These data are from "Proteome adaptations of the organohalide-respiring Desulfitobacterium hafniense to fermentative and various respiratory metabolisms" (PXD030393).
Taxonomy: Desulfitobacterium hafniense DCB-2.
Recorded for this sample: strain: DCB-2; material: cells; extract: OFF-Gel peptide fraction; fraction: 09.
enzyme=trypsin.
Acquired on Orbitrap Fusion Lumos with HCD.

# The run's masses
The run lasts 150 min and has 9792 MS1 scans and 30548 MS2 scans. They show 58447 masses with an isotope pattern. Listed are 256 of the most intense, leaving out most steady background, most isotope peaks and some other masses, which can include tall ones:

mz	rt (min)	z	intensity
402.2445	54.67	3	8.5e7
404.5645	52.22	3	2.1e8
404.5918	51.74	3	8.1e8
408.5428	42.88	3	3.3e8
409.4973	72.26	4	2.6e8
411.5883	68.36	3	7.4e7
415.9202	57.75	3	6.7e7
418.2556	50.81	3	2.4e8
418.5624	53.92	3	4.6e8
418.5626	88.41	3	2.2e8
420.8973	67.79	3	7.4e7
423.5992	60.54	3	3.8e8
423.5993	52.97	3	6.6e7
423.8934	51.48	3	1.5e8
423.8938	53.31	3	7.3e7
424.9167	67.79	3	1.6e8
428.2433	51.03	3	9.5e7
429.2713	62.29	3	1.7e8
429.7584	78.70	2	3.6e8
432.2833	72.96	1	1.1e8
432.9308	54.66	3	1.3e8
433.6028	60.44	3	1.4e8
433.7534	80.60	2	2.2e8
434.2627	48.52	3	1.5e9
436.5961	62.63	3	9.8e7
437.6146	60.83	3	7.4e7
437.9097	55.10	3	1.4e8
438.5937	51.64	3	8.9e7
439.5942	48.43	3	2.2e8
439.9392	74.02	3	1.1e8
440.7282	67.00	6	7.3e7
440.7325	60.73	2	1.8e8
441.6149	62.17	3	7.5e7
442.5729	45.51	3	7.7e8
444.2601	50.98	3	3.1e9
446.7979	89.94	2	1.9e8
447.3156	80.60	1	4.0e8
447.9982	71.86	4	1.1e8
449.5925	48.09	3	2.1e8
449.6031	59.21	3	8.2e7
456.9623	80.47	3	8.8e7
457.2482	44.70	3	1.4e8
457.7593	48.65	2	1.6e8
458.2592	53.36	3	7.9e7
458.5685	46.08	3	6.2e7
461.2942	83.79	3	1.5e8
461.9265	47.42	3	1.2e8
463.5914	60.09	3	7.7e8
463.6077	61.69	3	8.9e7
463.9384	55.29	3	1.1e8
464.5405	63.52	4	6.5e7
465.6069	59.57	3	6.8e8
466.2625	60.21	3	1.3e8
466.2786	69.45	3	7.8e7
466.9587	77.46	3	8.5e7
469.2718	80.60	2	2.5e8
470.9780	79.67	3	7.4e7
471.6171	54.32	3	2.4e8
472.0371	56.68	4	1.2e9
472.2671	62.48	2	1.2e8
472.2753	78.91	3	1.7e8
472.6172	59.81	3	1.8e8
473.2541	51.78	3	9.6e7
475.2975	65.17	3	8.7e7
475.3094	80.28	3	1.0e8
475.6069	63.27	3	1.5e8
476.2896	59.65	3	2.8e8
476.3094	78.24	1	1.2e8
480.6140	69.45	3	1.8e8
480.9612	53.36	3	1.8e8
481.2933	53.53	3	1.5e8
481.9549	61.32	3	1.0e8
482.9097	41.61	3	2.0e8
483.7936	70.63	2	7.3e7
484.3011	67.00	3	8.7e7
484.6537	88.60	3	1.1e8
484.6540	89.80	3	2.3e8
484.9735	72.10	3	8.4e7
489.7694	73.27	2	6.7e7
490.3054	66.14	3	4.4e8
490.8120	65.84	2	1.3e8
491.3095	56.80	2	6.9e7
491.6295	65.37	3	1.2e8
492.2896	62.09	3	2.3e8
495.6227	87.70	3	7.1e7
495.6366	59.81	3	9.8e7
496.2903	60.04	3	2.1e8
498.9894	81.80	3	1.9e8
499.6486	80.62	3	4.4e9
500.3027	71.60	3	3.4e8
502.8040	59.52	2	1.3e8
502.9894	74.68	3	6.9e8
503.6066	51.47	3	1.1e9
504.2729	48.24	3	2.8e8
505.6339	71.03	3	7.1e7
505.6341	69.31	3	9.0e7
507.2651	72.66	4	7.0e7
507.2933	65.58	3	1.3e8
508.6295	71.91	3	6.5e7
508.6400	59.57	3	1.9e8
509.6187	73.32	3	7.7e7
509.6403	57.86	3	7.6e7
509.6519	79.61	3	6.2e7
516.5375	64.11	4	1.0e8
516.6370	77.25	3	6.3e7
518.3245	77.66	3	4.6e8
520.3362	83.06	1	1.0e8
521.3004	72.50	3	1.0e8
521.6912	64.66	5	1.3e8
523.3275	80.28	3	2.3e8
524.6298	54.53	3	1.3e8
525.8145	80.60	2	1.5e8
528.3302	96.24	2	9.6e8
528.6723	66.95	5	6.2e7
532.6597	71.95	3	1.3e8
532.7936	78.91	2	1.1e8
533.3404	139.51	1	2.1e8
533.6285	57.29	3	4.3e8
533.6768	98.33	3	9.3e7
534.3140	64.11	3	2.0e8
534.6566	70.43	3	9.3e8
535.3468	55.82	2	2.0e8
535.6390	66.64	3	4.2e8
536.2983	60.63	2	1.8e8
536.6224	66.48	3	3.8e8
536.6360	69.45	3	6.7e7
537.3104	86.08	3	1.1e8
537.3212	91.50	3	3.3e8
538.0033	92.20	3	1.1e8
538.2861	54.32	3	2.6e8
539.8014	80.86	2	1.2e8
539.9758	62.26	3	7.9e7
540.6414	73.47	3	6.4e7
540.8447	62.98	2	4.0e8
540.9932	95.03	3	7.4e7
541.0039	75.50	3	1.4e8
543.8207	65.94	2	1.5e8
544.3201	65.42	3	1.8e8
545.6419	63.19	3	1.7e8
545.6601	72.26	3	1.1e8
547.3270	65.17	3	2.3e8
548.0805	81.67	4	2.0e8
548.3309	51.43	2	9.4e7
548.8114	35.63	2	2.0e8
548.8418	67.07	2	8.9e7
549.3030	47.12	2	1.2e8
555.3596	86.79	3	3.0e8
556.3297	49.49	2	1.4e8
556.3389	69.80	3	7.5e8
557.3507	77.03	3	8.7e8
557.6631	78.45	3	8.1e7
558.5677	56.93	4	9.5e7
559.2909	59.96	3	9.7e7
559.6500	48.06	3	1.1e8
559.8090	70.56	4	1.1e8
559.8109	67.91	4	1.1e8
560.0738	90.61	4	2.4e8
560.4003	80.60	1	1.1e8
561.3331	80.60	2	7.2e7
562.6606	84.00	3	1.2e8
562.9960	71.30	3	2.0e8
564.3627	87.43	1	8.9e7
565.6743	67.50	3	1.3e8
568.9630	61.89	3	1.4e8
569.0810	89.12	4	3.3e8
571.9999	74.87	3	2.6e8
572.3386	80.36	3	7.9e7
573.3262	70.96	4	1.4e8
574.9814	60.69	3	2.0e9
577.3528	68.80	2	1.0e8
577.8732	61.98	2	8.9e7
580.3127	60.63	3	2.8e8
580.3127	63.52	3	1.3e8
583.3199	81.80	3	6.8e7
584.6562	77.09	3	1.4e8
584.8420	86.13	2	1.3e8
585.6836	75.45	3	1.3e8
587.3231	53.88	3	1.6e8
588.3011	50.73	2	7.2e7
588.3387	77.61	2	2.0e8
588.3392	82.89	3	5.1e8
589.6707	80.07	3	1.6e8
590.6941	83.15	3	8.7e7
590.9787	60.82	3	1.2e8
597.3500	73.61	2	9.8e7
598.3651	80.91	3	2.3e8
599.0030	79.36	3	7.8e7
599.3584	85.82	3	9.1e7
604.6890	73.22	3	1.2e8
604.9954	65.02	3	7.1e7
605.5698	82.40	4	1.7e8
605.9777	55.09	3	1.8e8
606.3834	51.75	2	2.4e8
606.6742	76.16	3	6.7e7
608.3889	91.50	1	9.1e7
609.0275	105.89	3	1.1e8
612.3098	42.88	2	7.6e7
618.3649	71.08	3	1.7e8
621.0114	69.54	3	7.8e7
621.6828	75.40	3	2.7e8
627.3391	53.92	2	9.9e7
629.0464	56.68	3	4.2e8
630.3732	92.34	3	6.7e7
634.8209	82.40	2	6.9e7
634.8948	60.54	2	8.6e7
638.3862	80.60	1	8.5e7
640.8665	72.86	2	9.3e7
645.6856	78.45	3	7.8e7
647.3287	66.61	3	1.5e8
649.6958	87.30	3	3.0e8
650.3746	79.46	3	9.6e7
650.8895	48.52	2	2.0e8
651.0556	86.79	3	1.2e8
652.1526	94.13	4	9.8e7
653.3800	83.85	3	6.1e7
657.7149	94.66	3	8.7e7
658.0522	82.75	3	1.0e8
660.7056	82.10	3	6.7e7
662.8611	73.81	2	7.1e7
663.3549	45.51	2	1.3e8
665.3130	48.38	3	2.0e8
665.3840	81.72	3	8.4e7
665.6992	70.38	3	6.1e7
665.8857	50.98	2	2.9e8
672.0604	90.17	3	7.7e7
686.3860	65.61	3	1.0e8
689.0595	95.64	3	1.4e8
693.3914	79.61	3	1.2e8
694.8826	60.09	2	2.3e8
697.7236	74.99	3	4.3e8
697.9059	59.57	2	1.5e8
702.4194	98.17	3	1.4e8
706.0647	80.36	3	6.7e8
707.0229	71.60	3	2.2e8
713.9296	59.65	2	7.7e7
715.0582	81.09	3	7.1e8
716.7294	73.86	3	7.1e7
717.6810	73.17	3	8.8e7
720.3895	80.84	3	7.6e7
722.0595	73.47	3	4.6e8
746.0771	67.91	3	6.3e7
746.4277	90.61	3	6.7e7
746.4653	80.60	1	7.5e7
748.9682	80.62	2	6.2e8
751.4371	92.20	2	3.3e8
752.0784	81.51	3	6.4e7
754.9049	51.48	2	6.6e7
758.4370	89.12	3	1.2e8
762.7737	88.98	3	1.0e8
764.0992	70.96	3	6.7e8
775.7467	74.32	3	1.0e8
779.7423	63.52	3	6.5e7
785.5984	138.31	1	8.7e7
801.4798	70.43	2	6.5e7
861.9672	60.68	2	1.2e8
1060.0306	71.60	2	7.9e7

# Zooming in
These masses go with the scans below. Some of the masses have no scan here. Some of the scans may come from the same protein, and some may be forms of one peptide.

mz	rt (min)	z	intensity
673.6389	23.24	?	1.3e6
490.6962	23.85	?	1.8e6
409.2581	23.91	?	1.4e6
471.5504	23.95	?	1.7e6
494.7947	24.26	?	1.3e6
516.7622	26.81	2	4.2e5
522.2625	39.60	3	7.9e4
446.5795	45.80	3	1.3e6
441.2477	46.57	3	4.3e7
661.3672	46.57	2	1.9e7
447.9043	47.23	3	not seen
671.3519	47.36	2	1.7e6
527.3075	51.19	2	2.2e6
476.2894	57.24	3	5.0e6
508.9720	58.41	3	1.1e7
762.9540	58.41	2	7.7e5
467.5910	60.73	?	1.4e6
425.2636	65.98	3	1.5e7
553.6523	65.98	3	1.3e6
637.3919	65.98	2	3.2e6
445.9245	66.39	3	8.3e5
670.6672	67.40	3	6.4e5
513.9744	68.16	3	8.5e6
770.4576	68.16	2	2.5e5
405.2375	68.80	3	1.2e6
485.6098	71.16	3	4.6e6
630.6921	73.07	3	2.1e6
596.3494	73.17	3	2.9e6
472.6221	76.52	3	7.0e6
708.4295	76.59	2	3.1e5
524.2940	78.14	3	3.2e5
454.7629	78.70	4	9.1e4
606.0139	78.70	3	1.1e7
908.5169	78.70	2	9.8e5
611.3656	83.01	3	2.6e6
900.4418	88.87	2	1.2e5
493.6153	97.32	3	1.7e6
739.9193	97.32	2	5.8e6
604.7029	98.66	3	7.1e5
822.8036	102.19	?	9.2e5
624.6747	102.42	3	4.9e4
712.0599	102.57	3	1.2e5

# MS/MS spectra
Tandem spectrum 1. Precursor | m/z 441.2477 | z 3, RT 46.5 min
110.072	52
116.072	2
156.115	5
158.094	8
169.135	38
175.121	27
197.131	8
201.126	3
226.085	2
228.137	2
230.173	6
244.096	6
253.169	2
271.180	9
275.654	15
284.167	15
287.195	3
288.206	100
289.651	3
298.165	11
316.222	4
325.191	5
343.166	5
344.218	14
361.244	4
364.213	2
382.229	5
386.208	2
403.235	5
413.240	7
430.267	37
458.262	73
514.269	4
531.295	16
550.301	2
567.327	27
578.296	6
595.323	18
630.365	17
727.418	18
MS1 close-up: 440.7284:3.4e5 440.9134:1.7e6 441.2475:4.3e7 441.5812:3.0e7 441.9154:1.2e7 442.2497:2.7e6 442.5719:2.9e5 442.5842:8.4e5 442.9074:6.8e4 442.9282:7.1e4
Plausible peptides:
#1 [+229.1629]-GGNHPVQDLR - 0.99
Fragment annotation:
175.121: y1
288.206: y2
403.235: y3
531.295: y4
630.365: y5
727.418: y6
364.213: y6(2+)
287.195: b1
344.218: b2
458.262: b3
595.323: b4
298.165: b4(2+)
158.094: y1-NH3
271.180: y2-NH3
386.208: y3-NH3
514.269: y4-NH3
578.296: b4-NH3
289.651: b4-NH3(2+)
316.222: a2
430.267: a3
567.327: a4
169.135: int PV-CO
197.131: int PV
228.137: int VQ
244.096: int QD
325.191: int PVQ
343.166: int VQD
110.072: imm H
230.173: intact tag

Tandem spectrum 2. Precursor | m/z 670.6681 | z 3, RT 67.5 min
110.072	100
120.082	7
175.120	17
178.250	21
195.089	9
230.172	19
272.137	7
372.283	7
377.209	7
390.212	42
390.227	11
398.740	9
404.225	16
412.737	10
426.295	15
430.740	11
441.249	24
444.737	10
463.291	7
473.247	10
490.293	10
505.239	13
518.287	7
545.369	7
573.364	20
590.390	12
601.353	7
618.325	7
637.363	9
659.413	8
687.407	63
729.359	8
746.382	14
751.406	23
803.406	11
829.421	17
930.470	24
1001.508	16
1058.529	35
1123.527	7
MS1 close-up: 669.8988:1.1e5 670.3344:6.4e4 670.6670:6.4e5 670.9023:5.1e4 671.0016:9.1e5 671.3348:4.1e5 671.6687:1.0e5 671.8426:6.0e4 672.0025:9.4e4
Plausible peptides:
#1 [+229.1629]-M[+15.9949]LFNHGATM[+15.9949]QLDTNR - 0.99
Fragment annotation:
175.120: y1
390.212: y3
505.239: y4
618.325: y5
746.382: y6
377.209: b1
490.293: b2
637.363: b3
751.406: b4
444.737: b5(2+)
473.247: b6(2+)
272.137: y2-NH3
729.359: y6-NH3
829.421: y7-CH4SO
930.470: y8-CH4SO
1001.508: y9-CH4SO
1058.529: y10-CH4SO
426.295: b2-CH4SO
573.364: b3-CH4SO
687.407: b4-CH4SO
195.089: int HG
110.072: imm H
120.082: imm F
230.172: intact tag

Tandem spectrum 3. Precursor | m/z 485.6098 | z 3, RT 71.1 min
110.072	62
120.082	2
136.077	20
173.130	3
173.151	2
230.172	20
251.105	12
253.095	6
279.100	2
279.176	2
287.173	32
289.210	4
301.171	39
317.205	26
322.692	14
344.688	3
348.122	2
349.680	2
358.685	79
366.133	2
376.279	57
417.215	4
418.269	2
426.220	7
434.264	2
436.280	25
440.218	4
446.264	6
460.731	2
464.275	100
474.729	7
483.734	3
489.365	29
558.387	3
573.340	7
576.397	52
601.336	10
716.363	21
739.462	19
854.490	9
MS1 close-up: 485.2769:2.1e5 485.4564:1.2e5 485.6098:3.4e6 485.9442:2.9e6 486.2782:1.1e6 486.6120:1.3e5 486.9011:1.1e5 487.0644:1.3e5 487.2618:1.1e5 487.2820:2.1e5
Plausible peptides:
#1 [+229.1629]-SFHDYSIK[+229.1629] - 0.99
Fragment annotation:
376.279: y1
489.365: y2
576.397: y3
739.462: y4
854.490: y5
317.205: b1
464.275: b2
601.336: b3
301.171: b3(2+)
716.363: b4
358.685: b4(2+)
440.218: b5(2+)
483.734: b6(2+)
558.387: y3-H2O
446.264: b2-H2O
349.680: b4-H2O(2+)
474.729: b6-H2O(2+)
289.210: a1
436.280: a2
573.340: a3
251.105: int YS
253.095: int HD
279.100: int DY
348.122: int DYS-H2O
366.133: int DYS
110.072: imm H
120.082: imm F
136.077: imm Y
230.172: intact tag

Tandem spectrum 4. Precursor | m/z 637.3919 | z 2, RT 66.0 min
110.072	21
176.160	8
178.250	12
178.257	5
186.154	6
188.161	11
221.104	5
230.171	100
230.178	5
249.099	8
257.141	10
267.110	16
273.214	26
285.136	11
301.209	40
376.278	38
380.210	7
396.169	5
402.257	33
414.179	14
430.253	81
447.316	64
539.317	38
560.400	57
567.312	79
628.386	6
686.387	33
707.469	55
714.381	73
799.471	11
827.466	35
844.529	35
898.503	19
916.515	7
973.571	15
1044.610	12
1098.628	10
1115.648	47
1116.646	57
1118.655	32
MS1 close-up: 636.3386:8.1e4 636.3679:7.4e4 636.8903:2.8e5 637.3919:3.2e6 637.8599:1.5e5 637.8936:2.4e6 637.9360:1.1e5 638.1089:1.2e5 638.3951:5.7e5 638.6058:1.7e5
Plausible peptides:
#1 [+229.1629]-AEHFIAK[+229.1629] - 0.99
Fragment annotation:
376.278: y1
447.316: y2
560.400: y3
707.469: y4
844.529: y5
973.571: y6
301.209: b1
430.253: b2
567.312: b3
714.381: b4
827.466: b5
898.503: b6
273.214: a1
402.257: a2
539.317: a3
686.387: a4
799.471: a5
628.386: precursor-H2O(2+)
249.099: int EH-H2O
257.141: int HF-CO
267.110: int EH
285.136: int HF
396.169: int EHF-H2O
414.179: int EHF
110.072: imm H
230.171: intact tag

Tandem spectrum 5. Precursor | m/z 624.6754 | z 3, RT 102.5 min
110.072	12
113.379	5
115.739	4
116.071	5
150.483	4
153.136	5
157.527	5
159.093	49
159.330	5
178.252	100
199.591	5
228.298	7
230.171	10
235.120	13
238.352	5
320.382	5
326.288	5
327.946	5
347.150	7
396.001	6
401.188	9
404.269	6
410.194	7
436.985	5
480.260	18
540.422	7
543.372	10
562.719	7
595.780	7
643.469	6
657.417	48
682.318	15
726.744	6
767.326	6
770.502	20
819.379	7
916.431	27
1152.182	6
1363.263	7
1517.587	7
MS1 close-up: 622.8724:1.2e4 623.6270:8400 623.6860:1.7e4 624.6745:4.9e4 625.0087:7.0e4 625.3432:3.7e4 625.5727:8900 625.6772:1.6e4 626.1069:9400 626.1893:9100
Plausible peptides:
#1 [+229.1629]-ISLNLWPHSDFTGR - 0.99
Fragment annotation:
480.260: y4
682.318: y6
819.379: y7
410.194: y7(2+)
916.431: y8
543.372: b3
657.417: b4
770.502: b5
401.188: y7-H2O(2+)
235.120: int PH
110.072: imm H
159.093: imm W
230.171: intact tag

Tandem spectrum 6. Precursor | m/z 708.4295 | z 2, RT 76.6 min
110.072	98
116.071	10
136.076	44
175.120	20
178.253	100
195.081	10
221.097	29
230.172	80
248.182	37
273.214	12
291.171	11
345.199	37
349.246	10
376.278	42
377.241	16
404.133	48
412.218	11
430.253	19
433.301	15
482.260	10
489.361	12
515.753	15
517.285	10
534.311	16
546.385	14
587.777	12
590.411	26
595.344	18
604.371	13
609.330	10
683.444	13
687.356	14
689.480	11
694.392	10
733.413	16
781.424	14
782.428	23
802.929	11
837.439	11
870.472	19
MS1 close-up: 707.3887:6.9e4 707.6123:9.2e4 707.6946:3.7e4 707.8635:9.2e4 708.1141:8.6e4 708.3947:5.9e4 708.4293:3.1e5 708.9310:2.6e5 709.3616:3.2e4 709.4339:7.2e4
Plausible peptides:
#1 [+229.1629]-FINEHLGK[+229.1629] - 0.99
Fragment annotation:
376.278: y1
433.301: y2
546.385: y3
683.444: y4
377.241: b1
604.371: b3
733.413: b4
870.472: b5
349.246: a1
110.072: imm H
230.172: intact tag

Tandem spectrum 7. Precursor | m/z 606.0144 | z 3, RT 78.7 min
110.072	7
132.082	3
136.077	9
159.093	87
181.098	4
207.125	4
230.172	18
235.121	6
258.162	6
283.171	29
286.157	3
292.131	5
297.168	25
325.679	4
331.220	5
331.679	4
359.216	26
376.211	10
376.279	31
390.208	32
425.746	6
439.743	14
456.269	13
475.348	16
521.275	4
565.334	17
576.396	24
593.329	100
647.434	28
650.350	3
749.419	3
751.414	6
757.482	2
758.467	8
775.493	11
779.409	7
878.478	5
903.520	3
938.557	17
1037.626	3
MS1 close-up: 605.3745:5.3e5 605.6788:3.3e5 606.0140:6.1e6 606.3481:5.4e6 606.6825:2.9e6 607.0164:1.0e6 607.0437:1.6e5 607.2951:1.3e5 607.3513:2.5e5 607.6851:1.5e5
Plausible peptides:
#1 [+229.1629]-EPHWVYQATVK[+229.1629] - 0.99
Fragment annotation:
376.279: y1
475.348: y2
576.396: y3
647.434: y4
775.493: y5
938.557: y6
1037.626: y7
359.216: b1
456.269: b2
593.329: b3
297.168: b3(2+)
779.409: b4
390.208: b4(2+)
878.478: b5
439.743: b5(2+)
521.275: b6(2+)
757.482: y5-H2O
758.467: y5-NH3
331.220: a1
565.334: a3
751.414: a4
207.125: int PH-CO
235.121: int PH
258.162: int WV-CO
286.157: int WV
292.131: int YQ
110.072: imm H
136.077: imm Y
159.093: imm W
230.172: intact tag

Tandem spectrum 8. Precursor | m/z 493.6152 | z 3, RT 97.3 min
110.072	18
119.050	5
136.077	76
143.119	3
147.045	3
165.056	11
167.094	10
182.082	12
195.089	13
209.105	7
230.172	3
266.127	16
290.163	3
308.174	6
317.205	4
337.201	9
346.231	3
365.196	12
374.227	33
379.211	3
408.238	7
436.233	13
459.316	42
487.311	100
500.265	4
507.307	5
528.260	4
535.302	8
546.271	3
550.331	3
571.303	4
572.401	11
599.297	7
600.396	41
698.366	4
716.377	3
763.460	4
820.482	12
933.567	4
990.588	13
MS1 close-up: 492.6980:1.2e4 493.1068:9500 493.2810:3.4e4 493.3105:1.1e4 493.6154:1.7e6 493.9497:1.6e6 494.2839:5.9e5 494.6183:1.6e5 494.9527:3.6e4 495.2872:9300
Plausible peptides:
#1 [+229.1629]-SGLIYGIGHAVY - 0.99
Fragment annotation:
182.082: y1
546.271: y5
716.377: y7
317.205: b1
374.227: b2
487.311: b3
600.396: b4
763.460: b5
820.482: b6
933.567: b7
990.588: b8
346.231: a2
459.316: a3
572.401: a4
167.094: int GH-CO
195.089: int GH
209.105: int HA
266.127: int GHA
308.174: int IGH
365.196: int GIGH
379.211: int IGHA
110.072: imm H
136.077: imm Y
230.172: intact tag

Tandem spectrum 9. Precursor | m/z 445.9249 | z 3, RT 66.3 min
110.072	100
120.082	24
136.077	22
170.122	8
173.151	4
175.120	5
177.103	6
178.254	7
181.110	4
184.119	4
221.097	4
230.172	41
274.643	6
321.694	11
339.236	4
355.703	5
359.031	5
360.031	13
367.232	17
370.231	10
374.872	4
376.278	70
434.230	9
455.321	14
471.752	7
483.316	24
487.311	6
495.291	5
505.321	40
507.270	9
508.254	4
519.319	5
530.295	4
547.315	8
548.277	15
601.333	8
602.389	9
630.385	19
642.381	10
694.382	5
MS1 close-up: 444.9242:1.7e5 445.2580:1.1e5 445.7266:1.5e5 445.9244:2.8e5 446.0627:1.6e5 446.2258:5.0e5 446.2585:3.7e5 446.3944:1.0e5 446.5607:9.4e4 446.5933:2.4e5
Plausible peptides:
#1 [+229.1629]-M[+15.9949]GLFHEK[+229.1629] - 0.99
Fragment annotation:
376.278: y1
505.321: y2
642.381: y3
321.694: y3(2+)
434.230: b2
547.315: b3
694.382: b4
487.311: y2-H2O
370.231: b2-CH4SO
483.316: b3-CH4SO
630.385: b4-CH4SO
519.319: a3
110.072: imm H
120.082: imm F
230.172: intact tag

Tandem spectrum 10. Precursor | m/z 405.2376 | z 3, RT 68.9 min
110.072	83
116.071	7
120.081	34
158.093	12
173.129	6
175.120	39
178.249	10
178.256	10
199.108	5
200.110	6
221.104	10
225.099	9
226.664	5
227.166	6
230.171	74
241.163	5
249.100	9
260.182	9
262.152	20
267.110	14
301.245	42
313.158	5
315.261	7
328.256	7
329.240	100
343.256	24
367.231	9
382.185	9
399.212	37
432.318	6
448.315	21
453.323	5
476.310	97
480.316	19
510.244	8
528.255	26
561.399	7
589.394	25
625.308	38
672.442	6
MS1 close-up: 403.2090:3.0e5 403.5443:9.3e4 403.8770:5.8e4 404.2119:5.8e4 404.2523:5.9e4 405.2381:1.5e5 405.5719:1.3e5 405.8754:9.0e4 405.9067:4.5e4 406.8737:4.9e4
Plausible peptides:
#1 [+229.1629]-VFLPEHSR - 0.99
Fragment annotation:
175.120: y1
262.152: y2
399.212: y3
200.110: y3(2+)
528.255: y4
625.308: y5
313.158: y5(2+)
329.240: b1
476.310: b2
589.394: b3
158.093: y1-NH3
382.185: y3-NH3
510.244: y4-H2O
301.245: a1
448.315: a2
561.399: a3
225.099: int HS
249.100: int EH-H2O
267.110: int EH
110.072: imm H
120.081: imm F
230.171: intact tag

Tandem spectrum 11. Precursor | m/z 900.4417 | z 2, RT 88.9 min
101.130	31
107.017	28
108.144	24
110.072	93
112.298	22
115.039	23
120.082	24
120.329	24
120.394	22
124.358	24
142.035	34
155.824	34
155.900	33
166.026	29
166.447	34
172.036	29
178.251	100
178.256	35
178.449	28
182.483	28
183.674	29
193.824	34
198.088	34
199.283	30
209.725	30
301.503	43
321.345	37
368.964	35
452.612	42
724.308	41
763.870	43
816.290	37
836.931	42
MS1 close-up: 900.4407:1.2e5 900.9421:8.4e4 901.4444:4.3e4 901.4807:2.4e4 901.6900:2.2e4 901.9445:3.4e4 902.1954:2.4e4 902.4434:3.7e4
Plausible peptides: unassigned

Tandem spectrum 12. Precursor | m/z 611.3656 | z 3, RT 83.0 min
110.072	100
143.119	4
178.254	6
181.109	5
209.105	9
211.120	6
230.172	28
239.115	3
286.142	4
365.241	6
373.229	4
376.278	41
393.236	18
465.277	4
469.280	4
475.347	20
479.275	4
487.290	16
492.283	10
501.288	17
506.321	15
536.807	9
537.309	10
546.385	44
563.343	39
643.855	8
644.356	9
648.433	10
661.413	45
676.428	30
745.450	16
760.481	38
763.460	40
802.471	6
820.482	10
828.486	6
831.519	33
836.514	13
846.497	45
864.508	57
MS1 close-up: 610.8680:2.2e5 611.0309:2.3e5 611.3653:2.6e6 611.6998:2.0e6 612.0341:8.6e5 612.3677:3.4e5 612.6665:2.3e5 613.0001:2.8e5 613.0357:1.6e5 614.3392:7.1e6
Plausible peptides:
#1 [+229.1629]-YIGISTHAVDAVK[+229.1629] - 0.99
Fragment annotation:
376.278: y1
475.347: y2
546.385: y3
661.413: y4
760.481: y5
831.519: y6
393.236: b1
506.321: b2
563.343: b3
676.428: b4
763.460: b5
864.508: b6
501.288: b7(2+)
536.807: b8(2+)
643.855: b10(2+)
745.450: b5-H2O
846.497: b6-H2O
492.283: b7-H2O(2+)
365.241: a1
648.433: a4
836.514: a6
181.109: int HA-CO
209.105: int HA
211.120: int TH-CO
239.115: int TH
286.142: int AVD
110.072: imm H
230.172: intact tag
537.309: b8(2+)+i
644.356: b10(2+)+i

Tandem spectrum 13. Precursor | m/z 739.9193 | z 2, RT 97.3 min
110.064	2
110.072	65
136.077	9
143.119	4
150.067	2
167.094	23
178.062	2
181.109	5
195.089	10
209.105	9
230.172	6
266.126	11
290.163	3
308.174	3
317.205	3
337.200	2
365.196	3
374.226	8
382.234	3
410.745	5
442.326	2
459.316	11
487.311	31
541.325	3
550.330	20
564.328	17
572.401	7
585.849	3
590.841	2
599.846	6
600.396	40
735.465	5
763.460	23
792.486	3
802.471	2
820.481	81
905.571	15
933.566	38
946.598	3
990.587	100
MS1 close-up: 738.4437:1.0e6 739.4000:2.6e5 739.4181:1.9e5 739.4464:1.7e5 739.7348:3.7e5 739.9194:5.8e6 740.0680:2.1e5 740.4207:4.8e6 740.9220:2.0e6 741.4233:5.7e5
Same neutral mass as scan 8, at another charge and at about the same time. Recurring here: that scan's b1, b2, b3, b4, b5, b6, b7 and b8.
Plausible peptides:
#1 [+229.1629]-SGLIYGIGHAVY - 0.99
Fragment annotation:
317.205: b1
374.226: b2
487.311: b3
600.396: b4
763.460: b5
820.481: b6
933.566: b7
990.587: b8
564.328: b9(2+)
599.846: b10(2+)
802.471: b6-H2O
590.841: b10-H2O(2+)
459.316: a3
572.401: a4
735.465: a5
792.486: a6
905.571: a7
167.094: int GH-CO
181.109: int HA-CO
195.089: int GH
209.105: int HA
266.126: int GHA
308.174: int IGH
365.196: int GIGH
110.072: imm H
136.077: imm Y
230.172: intact tag

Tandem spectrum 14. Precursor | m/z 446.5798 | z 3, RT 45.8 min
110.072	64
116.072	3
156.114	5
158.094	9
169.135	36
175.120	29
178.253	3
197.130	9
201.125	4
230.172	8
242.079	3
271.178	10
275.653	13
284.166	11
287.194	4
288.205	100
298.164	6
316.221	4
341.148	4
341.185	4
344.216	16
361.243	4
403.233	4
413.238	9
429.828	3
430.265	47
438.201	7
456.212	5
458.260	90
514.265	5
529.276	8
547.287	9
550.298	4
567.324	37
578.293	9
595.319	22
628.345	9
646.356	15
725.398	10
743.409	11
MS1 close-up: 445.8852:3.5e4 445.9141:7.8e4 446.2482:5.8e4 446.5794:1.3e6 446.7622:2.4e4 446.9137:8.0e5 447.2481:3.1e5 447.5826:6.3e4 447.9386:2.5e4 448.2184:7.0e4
Plausible peptides: unknown

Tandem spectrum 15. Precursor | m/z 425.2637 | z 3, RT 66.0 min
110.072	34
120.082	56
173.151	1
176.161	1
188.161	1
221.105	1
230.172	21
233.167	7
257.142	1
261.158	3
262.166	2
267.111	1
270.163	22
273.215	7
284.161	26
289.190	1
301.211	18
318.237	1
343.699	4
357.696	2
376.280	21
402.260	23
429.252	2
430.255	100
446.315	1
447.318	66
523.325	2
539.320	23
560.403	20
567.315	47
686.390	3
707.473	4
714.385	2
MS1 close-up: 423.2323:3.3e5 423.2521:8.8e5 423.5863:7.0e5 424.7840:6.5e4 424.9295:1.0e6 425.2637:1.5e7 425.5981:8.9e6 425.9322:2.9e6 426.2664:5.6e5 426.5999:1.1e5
The same neutral mass as scan 4, at another charge and at about the same time. Shared peaks include that scan's b1, b2, b3, b4, y1, y2, y3 and y4.
Plausible peptides:
#1 [+229.1629]-AEHFIAK[+229.1629] - 0.99
Fragment annotation:
376.280: y1
447.318: y2
560.403: y3
707.473: y4
301.211: b1
430.255: b2
567.315: b3
284.161: b3(2+)
714.385: b4
357.696: b4(2+)
273.215: a1
402.260: a2
539.320: a3
686.390: a4
267.111: int EH
110.072: imm H
120.082: imm F
230.172: intact tag

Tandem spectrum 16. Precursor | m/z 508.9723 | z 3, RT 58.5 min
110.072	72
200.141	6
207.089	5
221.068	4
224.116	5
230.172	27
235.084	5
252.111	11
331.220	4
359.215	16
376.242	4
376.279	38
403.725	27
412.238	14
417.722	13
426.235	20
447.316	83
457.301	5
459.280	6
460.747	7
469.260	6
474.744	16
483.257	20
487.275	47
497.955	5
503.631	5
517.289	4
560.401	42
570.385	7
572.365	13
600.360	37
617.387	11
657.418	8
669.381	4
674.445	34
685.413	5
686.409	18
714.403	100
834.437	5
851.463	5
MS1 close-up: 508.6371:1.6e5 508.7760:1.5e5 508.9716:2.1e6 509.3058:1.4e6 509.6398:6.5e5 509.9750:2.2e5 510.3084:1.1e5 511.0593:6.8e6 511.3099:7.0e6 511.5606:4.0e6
Plausible peptides:
#1 [+229.1629]-EQLNHNIAK[+229.1629] - 0.99
Fragment annotation:
376.279: y1
447.316: y2
560.401: y3
674.445: y4
359.215: b1
487.275: b2
600.360: b3
714.403: b4
851.463: b5
426.235: b5(2+)
483.257: b6(2+)
657.418: y4-NH3
469.260: b2-H2O
834.437: b5-NH3
417.722: b5-NH3(2+)
474.744: b6-NH3(2+)
331.220: a1
459.280: a2
572.365: a3
686.409: a4
224.116: int NH-CO
252.111: int NH
110.072: imm H
230.172: intact tag

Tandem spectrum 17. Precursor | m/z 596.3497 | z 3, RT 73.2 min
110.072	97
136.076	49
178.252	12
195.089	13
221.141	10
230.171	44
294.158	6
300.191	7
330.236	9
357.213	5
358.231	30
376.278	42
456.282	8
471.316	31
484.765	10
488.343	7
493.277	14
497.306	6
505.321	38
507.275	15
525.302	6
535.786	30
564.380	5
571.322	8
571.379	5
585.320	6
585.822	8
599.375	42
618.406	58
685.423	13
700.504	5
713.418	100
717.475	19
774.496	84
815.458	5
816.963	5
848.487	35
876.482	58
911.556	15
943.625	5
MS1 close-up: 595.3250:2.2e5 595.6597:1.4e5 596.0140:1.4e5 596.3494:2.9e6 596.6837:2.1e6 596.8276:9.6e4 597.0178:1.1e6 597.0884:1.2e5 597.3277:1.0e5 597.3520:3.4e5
Plausible peptides:
#1 [+229.1629]-QLQNYHGVLEK[+229.1629] - 0.99
Fragment annotation:
376.278: y1
505.321: y2
618.406: y3
717.475: y4
774.496: y5
911.556: y6
456.282: y6(2+)
358.231: b1
471.316: b2
599.375: b3
713.418: b4
876.482: b5
507.275: b6(2+)
535.786: b7(2+)
585.320: b8(2+)
330.236: a1
571.379: a3
685.423: a4
848.487: a5
195.089: int HG
294.158: int HGV
110.072: imm H
136.076: imm Y
230.171: intact tag
585.822: b8(2+)+i

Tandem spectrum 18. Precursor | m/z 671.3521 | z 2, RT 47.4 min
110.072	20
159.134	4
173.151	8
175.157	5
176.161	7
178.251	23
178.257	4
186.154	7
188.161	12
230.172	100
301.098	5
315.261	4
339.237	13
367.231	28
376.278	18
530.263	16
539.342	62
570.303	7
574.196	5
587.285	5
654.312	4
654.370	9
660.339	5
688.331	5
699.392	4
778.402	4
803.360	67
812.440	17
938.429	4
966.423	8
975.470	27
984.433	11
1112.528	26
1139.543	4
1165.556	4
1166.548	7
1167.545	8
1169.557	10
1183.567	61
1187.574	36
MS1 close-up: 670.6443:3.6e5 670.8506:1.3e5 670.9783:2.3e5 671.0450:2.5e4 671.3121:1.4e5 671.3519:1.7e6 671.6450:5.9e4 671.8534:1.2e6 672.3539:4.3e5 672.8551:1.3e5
Plausible peptides:
#1 [+229.1629]-HM[+31.9898]GTDYK[+229.1629] - 0.90
Fragment annotation:
376.278: y1
539.342: y2
654.370: y3
812.440: y5
975.470: y6
367.231: b1
530.263: b2
587.285: b3
688.331: b4
803.360: b5
966.423: b6
339.237: a1
660.339: a4
938.429: a6
110.072: imm H
230.172: intact tag

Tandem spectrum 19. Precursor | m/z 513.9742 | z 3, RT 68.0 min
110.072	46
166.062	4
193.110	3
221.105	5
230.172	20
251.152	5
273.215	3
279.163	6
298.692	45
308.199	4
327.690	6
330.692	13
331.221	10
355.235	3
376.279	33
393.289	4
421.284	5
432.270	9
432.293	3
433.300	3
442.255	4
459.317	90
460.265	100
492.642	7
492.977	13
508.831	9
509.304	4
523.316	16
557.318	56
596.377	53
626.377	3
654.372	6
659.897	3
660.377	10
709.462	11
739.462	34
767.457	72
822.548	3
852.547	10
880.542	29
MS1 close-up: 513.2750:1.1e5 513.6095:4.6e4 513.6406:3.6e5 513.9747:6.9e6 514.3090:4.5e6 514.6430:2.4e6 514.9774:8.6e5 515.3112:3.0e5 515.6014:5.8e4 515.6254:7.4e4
Plausible peptides:
#1 [+229.1629]-TEPPLIHM[+15.9949]K[+229.1629] - 0.99
Fragment annotation:
376.279: y1
523.316: y2
660.377: y3
330.692: y3(2+)
331.221: b1
460.265: b2
557.318: b3
654.372: b4
767.457: b5
880.542: b6
509.304: b7(2+)
459.317: y2-CH4SO
596.377: y3-CH4SO
298.692: y3-CH4SO(2+)
709.462: y4-CH4SO
822.548: y5-CH4SO
442.255: b2-H2O
432.270: a2
626.377: a4
739.462: a5
852.547: a6
492.642: precursor-CH4SO(3+)
251.152: int IH
308.199: int PPL
421.284: int PPLI
110.072: imm H
230.172: intact tag

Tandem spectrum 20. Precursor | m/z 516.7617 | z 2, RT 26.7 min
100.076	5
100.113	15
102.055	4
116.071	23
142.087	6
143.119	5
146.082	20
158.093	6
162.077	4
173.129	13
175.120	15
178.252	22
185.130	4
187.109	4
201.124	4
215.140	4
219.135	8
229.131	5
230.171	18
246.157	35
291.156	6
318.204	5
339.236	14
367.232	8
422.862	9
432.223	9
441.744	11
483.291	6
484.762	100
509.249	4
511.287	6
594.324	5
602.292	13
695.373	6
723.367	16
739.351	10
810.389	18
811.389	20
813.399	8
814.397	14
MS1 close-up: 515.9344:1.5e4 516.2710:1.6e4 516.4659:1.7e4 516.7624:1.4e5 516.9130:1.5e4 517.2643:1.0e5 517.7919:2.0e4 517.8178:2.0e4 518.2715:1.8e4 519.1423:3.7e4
Plausible peptides:
#1 [+229.1629]-HGSM[+15.9949]EAR - 0.99
Fragment annotation:
175.120: y1
246.157: y2
367.232: b1
511.287: b3
158.093: y1-NH3
229.131: y2-NH3
602.292: y6-CH4SO
594.324: b4-CH4SO
723.367: b5-CH4SO
339.236: a1
483.291: a3
484.762: precursor-CH4SO(2+)
102.055: imm E
230.171: intact tag

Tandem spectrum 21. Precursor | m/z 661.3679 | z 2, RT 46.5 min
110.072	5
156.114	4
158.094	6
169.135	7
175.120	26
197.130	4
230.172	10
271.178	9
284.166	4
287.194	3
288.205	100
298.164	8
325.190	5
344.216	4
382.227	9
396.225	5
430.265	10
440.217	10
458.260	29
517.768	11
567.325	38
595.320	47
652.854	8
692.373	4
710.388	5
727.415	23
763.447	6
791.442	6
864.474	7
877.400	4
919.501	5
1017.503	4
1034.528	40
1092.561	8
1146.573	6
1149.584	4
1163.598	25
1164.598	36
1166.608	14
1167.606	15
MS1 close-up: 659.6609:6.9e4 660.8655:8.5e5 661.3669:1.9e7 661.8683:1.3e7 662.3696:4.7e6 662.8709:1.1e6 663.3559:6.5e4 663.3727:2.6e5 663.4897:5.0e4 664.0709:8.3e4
The same neutral mass as scan 1, at another charge and at about the same time. Recurring here: scan 1's b1, b2, b3, b4, y1, y2 and y6.
Plausible peptides:
#1 [+229.1629]-GGNHPVQDLR - 0.99
Fragment annotation:
175.120: y1
288.205: y2
727.415: y6
864.474: y7
287.194: b1
344.216: b2
458.260: b3
595.320: b4
692.373: b5
791.442: b6
396.225: b6(2+)
919.501: b7
1034.528: b8
517.768: b8(2+)
158.094: y1-NH3
271.178: y2-NH3
710.388: y6-NH3
1017.503: b8-NH3
430.265: a3
567.325: a4
763.447: a6
652.854: precursor-NH3(2+)
169.135: int PV-CO
197.130: int PV
325.190: int PVQ
440.217: int PVQD
110.072: imm H
230.172: intact tag

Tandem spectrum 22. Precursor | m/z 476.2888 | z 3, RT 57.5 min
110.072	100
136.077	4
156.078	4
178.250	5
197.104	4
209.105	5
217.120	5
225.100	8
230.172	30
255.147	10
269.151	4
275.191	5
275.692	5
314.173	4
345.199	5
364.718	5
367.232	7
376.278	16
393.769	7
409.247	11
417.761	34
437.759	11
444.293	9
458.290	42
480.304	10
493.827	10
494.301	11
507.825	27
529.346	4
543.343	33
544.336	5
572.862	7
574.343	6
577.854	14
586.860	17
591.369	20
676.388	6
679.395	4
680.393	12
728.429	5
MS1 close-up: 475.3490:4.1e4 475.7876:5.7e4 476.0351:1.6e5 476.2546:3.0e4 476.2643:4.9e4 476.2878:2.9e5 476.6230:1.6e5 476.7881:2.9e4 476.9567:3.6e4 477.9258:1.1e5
Plausible peptides:
#1 [+229.1629]-K[+229.1629]AQEVASHV - 0.98
Fragment annotation:
255.147: y2
393.769: b3(2+)
458.290: b4(2+)
507.825: b5(2+)
543.343: b6(2+)
586.860: b7(2+)
577.854: b7-H2O(2+)
197.104: int SH-CO
225.100: int SH
110.072: imm H
230.172: intact tag

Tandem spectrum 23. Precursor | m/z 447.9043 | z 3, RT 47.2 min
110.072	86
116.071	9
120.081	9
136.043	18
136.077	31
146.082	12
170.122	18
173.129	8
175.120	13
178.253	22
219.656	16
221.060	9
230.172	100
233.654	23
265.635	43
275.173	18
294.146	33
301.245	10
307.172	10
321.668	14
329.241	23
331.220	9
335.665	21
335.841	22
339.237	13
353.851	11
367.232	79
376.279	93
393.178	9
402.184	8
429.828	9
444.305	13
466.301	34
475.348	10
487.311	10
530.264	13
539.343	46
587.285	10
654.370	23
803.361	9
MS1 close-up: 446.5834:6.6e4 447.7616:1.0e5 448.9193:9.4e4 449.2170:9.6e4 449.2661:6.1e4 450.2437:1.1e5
Same neutral mass as scan 18, at another charge and at about the same time. Shared peaks include scan 18's b1, b2, b3, b5, y1, y2 and y3.
Plausible peptides:
#1 [+229.1629]-HM[+31.9898]GTDYK[+229.1629] - 0.90
Fragment annotation:
376.279: y1
539.343: y2
654.370: y3
367.232: b1
530.264: b2
265.635: b2(2+)
587.285: b3
294.146: b3(2+)
803.361: b5
402.184: b5(2+)
335.665: b4-H2O(2+)
393.178: b5-H2O(2+)
339.237: a1
221.060: int M[+31.9898]G
110.072: imm H
136.077: imm Y
230.172: intact tag

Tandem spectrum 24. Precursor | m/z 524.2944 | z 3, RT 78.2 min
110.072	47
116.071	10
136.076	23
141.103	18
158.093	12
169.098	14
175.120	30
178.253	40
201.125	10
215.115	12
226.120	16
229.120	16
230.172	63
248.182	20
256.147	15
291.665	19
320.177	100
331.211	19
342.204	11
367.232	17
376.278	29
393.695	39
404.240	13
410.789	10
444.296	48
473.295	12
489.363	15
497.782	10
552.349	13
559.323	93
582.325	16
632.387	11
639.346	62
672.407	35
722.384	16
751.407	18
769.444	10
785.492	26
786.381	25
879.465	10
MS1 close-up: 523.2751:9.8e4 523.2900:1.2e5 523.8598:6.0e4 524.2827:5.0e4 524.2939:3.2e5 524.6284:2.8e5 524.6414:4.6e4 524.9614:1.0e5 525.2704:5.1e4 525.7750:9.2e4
Plausible peptides:
#1 [+229.1629]-HSGAGM[+15.9949]LIDIVGR - 0.99
Fragment annotation:
175.120: y1
331.211: y3
444.296: y4
559.323: y5
672.407: y6
785.492: y7
367.232: b1
256.147: b3(2+)
582.325: b4
291.665: b4(2+)
639.346: b5
320.177: b5(2+)
786.381: b6
393.695: b6(2+)
158.093: y1-NH3
215.115: y2-NH3
722.384: b6-CH4SO
201.125: int ID-CO
229.120: int ID
342.204: int LID
110.072: imm H
230.172: intact tag

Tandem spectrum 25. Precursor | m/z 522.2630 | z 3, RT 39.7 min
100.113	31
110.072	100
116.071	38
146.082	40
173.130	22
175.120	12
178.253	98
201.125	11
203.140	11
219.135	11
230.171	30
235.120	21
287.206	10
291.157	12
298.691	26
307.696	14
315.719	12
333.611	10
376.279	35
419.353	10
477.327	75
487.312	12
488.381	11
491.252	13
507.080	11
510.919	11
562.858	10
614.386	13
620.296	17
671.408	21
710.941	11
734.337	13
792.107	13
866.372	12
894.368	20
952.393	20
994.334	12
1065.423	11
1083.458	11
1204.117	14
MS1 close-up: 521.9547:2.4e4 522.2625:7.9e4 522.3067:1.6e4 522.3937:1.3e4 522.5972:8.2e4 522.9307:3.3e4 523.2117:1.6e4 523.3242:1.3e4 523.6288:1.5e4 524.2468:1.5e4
Plausible peptides:
#1 [+229.1629]-TC[+57.0215]ENC[+57.0215]GHTK[+229.1629] - 0.99
Fragment annotation:
376.279: y1
477.327: y2
614.386: y3
307.696: y3(2+)
671.408: y4
491.252: b2
620.296: b3
734.337: b4
894.368: b5
298.691: y3-H2O(2+)
866.372: a5
110.072: imm H
230.171: intact tag

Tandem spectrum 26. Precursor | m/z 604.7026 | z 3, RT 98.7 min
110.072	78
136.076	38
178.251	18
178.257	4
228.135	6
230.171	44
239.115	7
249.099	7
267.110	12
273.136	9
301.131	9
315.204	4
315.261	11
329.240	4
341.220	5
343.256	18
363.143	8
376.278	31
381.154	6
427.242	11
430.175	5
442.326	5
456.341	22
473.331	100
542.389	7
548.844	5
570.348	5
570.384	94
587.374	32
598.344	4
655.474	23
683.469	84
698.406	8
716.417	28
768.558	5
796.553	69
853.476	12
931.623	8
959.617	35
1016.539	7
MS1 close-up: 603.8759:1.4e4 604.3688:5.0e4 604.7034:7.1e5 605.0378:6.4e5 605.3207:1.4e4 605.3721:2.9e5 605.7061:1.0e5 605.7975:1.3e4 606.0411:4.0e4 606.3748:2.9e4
Plausible peptides:
#1 [+229.1629]-ILNILYHENPK[+229.1629] - 0.99
Fragment annotation:
376.278: y1
473.331: y2
587.374: y3
716.417: y4
853.476: y5
427.242: y5(2+)
1016.539: y6
343.256: b1
456.341: b2
570.384: b3
683.469: b4
796.553: b5
959.617: b6
548.844: b7(2+)
570.348: y3-NH3
698.406: y4-H2O
315.261: a1
542.389: a3
655.474: a4
768.558: a5
931.623: a6
228.135: int LN
239.115: int HE-CO
249.099: int HE-H2O
267.110: int HE
273.136: int YH-CO
301.131: int YH
341.220: int LNI
363.143: int HEN-H2O
381.154: int HEN
430.175: int YHE
110.072: imm H
136.076: imm Y
230.171: intact tag

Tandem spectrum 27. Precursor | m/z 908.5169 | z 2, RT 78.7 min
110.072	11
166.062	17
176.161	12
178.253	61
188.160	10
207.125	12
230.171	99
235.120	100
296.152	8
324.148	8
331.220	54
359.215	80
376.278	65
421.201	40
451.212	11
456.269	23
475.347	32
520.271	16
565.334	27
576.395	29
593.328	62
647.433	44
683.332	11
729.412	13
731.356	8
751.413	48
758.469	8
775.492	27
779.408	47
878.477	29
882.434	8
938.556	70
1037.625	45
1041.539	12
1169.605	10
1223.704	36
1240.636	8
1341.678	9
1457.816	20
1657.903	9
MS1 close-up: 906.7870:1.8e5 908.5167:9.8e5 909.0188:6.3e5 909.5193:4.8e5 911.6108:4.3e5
The same neutral mass as scan 7, in a different charge state and at about the same time. The peaks in common include scan 7's b5, y1, y2, y3, y4, y5, y6 and y7.
Plausible peptides:
#1 [+229.1629]-EPHWVYQATVK[+229.1629] - 0.99
Fragment annotation:
376.278: y1
475.347: y2
576.395: y3
647.433: y4
775.492: y5
938.556: y6
1037.625: y7
1223.704: y8
1457.816: y10
729.412: y10(2+)
359.215: b1
456.269: b2
593.328: b3
779.408: b4
878.477: b5
1041.539: b6
1169.605: b7
1240.636: b8
1341.678: b9
758.469: y5-NH3
331.220: a1
565.334: a3
751.413: a4
207.125: int PH-CO
235.120: int PH
296.152: int HW-CO
324.148: int HW
421.201: int PHW
520.271: int PHWV
683.332: int PHWVY
110.072: imm H
230.171: intact tag

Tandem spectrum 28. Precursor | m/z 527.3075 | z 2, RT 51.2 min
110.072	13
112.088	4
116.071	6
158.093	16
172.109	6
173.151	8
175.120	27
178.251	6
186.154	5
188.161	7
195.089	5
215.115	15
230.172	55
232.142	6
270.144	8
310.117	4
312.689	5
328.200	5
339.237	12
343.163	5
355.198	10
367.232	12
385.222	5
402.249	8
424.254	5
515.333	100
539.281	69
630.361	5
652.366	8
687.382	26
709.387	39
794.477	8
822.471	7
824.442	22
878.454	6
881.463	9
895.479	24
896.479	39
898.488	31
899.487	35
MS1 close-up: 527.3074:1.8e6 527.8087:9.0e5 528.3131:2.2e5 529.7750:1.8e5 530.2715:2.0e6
Plausible peptides:
#1 [+229.1629]-HGDIGLGR - 0.99
Fragment annotation:
175.120: y1
232.142: y2
402.249: y4
515.333: y5
630.361: y6
687.382: y7
367.232: b1
424.254: b2
539.281: b3
652.366: b4
709.387: b5
355.198: b5(2+)
822.471: b6
158.093: y1-NH3
215.115: y2-NH3
328.200: y3-NH3
385.222: y4-NH3
339.237: a1
794.477: a6
343.163: int GDIG
110.072: imm H
112.088: imm R-NH3
230.172: intact tag

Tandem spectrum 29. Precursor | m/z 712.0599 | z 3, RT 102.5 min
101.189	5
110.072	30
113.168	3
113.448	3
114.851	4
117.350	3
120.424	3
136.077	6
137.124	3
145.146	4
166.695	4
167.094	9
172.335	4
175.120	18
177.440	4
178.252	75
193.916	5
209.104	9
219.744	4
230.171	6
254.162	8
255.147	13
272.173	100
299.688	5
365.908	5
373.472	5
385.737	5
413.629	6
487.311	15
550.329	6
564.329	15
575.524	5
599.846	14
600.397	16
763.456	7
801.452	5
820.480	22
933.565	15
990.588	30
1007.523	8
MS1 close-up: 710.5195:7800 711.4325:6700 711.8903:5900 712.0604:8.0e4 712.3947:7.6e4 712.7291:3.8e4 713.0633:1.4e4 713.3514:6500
Relative to scan 13, this peptide measures about 655.33 Da heavier. Recurring here: that scan's b3, b4, b5, b6, b7, b8, b9(2+) and b10(2+).
Plausible peptides:
#1 [+229.1629]-SGLIYGIGHAVYSISDPR - 0.99
Fragment annotation:
175.120: y1
272.173: y2
1007.523: y9
487.311: b3
600.397: b4
763.456: b5
820.480: b6
933.565: b7
990.588: b8
564.329: b9(2+)
599.846: b10(2+)
254.162: y2-H2O
255.147: y2-NH3
209.104: int HA
110.072: imm H
136.077: imm Y
230.171: intact tag

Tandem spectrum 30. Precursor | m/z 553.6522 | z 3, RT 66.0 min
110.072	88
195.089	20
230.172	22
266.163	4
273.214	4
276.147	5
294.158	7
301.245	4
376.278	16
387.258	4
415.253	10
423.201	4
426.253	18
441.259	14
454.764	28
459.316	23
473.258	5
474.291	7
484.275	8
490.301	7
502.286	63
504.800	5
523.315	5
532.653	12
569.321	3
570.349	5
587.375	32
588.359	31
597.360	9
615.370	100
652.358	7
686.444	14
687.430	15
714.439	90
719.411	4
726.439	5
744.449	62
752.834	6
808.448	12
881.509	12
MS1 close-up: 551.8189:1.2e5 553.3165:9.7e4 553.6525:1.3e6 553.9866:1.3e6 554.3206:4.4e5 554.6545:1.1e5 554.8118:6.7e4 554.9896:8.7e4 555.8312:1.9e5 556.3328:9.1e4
Plausible peptides:
#1 [+229.1629]-GGASLVHGVQ[+0.9840]M[+15.9949]K[+229.1629] - 0.99
Fragment annotation:
376.278: y1
523.315: y2
652.358: y3
808.448: y5
473.258: y6(2+)
415.253: b3
502.286: b4
615.370: b5
714.439: b6
426.253: b7(2+)
454.764: b8(2+)
459.316: y2-CH4SO
588.359: y3-CH4SO
687.430: y4-CH4SO
744.449: y5-CH4SO
881.509: y6-CH4SO
441.259: y6-CH4SO(2+)
484.275: b4-H2O
597.360: b5-H2O
387.258: a3
474.291: a4
587.375: a5
686.444: a6
195.089: int HG
294.158: int VHG
423.201: int HGVQ[+0.9840]
110.072: imm H
230.172: intact tag

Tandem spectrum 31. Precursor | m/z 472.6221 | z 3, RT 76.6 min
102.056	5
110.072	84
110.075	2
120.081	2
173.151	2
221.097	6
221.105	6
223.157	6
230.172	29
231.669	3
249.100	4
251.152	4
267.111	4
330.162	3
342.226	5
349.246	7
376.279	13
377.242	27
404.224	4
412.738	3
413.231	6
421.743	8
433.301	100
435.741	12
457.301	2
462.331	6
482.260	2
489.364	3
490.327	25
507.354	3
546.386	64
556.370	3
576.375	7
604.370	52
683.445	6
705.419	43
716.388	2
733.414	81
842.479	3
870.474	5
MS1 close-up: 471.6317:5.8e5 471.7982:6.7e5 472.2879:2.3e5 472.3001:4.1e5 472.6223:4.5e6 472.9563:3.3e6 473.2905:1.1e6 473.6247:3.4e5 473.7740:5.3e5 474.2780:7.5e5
The same neutral mass as scan 6, in a different charge state and at about the same time. Shared peaks include scan 6's b1, b3, b4, b5, y1, y2, y3 and y4.
Plausible peptides:
#1 [+229.1629]-FINEHLGK[+229.1629] - 0.99
Fragment annotation:
376.279: y1
433.301: y2
546.386: y3
683.445: y4
342.226: y4(2+)
377.242: b1
490.327: b2
604.370: b3
733.414: b4
870.474: b5
435.741: b5(2+)
716.388: b4-NH3
349.246: a1
462.331: a2
576.375: a3
705.419: a4
842.479: a5
223.157: int HL-CO
249.100: int EH-H2O
251.152: int HL
267.111: int EH
102.056: imm E
110.072: imm H
120.081: imm F
230.172: intact tag

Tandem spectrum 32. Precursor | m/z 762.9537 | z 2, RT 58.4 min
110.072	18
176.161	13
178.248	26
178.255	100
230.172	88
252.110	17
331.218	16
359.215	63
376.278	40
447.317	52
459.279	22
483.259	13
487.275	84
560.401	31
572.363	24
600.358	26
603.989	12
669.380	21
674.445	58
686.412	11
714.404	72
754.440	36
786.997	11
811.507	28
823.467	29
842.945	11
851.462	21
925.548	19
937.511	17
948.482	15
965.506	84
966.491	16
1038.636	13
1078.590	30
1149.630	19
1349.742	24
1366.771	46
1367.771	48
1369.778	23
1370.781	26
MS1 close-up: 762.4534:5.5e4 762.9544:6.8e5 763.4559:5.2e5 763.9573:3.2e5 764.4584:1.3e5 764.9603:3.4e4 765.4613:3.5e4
The same neutral mass as scan 16, in a different charge state and at about the same time. Shared peaks include scan 16's b3, b4, b5, b6(2+), y1, y2, y3 and y4.
Plausible peptides:
#1 [+229.1629]-EQLNHNIAK[+229.1629] - 0.99
Fragment annotation:
376.278: y1
447.317: y2
560.401: y3
674.445: y4
811.507: y5
925.548: y6
1038.636: y7
359.215: b1
487.275: b2
600.358: b3
714.404: b4
851.462: b5
965.506: b6
483.259: b6(2+)
1078.590: b7
1149.630: b8
948.482: b6-NH3
331.218: a1
459.279: a2
572.363: a3
686.412: a4
823.467: a5
937.511: a6
754.440: precursor-NH3(2+)
252.110: int NH
110.072: imm H
230.172: intact tag

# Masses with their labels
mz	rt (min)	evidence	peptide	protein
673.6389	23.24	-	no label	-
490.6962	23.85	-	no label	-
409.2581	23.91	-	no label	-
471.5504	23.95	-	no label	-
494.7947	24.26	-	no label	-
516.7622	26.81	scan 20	[+229.1629]-HGSM[+15.9949]EAR	Metal dependent phosphohydrolase (B8G1A2)
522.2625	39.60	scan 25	[+229.1629]-TC[+57.0215]ENC[+57.0215]GHTK[+229.1629]	ATP-dependent endonuclease of the OLD family-like protein (B8FV59)
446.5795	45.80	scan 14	no label	-
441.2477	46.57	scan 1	[+229.1629]-GGNHPVQDLR	carA
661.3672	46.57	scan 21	[+229.1629]-GGNHPVQDLR	carA
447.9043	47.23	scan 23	[+229.1629]-HM[+31.9898]GTDYK[+229.1629]	dnaK
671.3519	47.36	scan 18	[+229.1629]-HM[+31.9898]GTDYK[+229.1629]	dnaK
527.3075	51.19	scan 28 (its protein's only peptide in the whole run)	[+229.1629]-HGDIGLGR	Alpha-ribazole phosphatase (B8G099) (rests on one peptide)
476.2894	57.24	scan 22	[+229.1629]-K[+229.1629]AQEVASHV	ATP-dependent endonuclease of the OLD family-like protein (B8FV59)
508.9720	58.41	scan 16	[+229.1629]-EQLNHNIAK[+229.1629]	DNA-binding ferritin-like protein (Dps family) (B8FPR3)
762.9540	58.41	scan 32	[+229.1629]-EQLNHNIAK[+229.1629]	DNA-binding ferritin-like protein (Dps family) (B8FPR3)
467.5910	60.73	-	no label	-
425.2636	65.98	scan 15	[+229.1629]-AEHFIAK[+229.1629]	Metal dependent phosphohydrolase (B8G1A2)
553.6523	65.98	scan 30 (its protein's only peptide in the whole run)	[+229.1629]-GGASLVHGVQ[+0.9840]M[+15.9949]K[+229.1629]	Alkylhydroperoxidase like protein, AhpD family (B8FS90) (rests on one peptide)
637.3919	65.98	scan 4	[+229.1629]-AEHFIAK[+229.1629]	Metal dependent phosphohydrolase (B8G1A2)
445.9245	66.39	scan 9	[+229.1629]-M[+15.9949]GLFHEK[+229.1629]	Transcriptional regulator, MarR family (B8FW64)
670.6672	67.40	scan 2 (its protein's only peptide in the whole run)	[+229.1629]-M[+15.9949]LFNHGATM[+15.9949]QLDTNR	Ferredoxin (B8FUF8) (rests on one peptide)
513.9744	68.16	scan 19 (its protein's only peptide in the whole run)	[+229.1629]-TEPPLIHM[+15.9949]K[+229.1629]	Uncharacterized protein (B8G024) (rests on one peptide)
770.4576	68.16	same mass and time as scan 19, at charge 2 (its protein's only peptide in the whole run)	[+229.1629]-TEPPLIHM[+15.9949]K[+229.1629]	Uncharacterized protein (B8G024) (rests on one peptide)
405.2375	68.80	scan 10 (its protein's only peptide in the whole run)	[+229.1629]-VFLPEHSR	AAA ATPase (B8FPV0) (rests on one peptide)
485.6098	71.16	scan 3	[+229.1629]-SFHDYSIK[+229.1629]	ATP-dependent endonuclease of the OLD family-like protein (B8FV59)
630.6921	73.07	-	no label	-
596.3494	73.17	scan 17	[+229.1629]-QLQNYHGVLEK[+229.1629]	MucB/RseB N-terminal domain-containing protein (B8FZS6)
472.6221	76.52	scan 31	[+229.1629]-FINEHLGK[+229.1629]	ATP-dependent endonuclease of the OLD family-like protein (B8FV59)
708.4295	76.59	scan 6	[+229.1629]-FINEHLGK[+229.1629]	ATP-dependent endonuclease of the OLD family-like protein (B8FV59)
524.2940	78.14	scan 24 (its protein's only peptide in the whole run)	[+229.1629]-HSGAGM[+15.9949]LIDIVGR	NADH:flavin oxidoreductase/NADH oxidase (B8FPP1) (rests on one peptide)
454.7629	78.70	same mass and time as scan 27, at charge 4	[+229.1629]-EPHWVYQATVK[+229.1629]	carA
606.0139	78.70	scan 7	[+229.1629]-EPHWVYQATVK[+229.1629]	carA
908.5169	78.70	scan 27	[+229.1629]-EPHWVYQATVK[+229.1629]	carA
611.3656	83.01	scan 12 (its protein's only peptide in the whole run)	[+229.1629]-YIGISTHAVDAVK[+229.1629]	Aldo/keto reductase (B8FQC0) (rests on one peptide)
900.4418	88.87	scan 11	no label	-
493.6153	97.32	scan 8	[+229.1629]-SGLIYGIGHAVY	Citrate synthase (B8FY79)
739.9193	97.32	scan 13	[+229.1629]-SGLIYGIGHAVY	Citrate synthase (B8FY79)
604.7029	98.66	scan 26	[+229.1629]-ILNILYHENPK[+229.1629]	Transcriptional regulator, MarR family (B8FW64)
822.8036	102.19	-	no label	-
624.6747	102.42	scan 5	[+229.1629]-ISLNLWPHSDFTGR	DNA-binding ferritin-like protein (Dps family) (B8FPR3)
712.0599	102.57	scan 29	[+229.1629]-SGLIYGIGHAVYSISDPR	Citrate synthase (B8FY79)

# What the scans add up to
- Scans 1, 7, 21 and 27: 2 peptides of Carbamoyl phosphate synthase small chain (carA, B8FT11). These scans cover residues 159-169 and 278-287 of its 367 residues.
- Scans 3, 6, 22, 25 and 31: 4 peptides of ATP-dependent endonuclease of the OLD family-like protein (Dhaf_0640, B8FV59). These scans cover residues 178-185, 188-195, 522-530 and 593-601 of its 601 residues.
- Scans 4, 15 and 20: 2 peptides of Metal dependent phosphohydrolase (Dhaf_1260, B8G1A2). These scans cover residues 66-72 and 141-147 of its 177 residues.
- Scans 5, 16 and 32: 2 peptides of DNA-binding ferritin-like protein (Dps family) (Dhaf_1681, B8FPR3). These scans cover residues 37-50 and 103-111 of its 115 residues.
- Scans 8, 13 and 29: 2 peptides of Citrate synthase (Dhaf_0903, B8FY79). These scans cover residues 325-342 of its 455 residues.
- Scans 9 and 26: 2 peptides of Transcriptional regulator, MarR family (Dhaf_2650, B8FW64). These scans cover residues 17-23 and 45-55 of its 150 residues.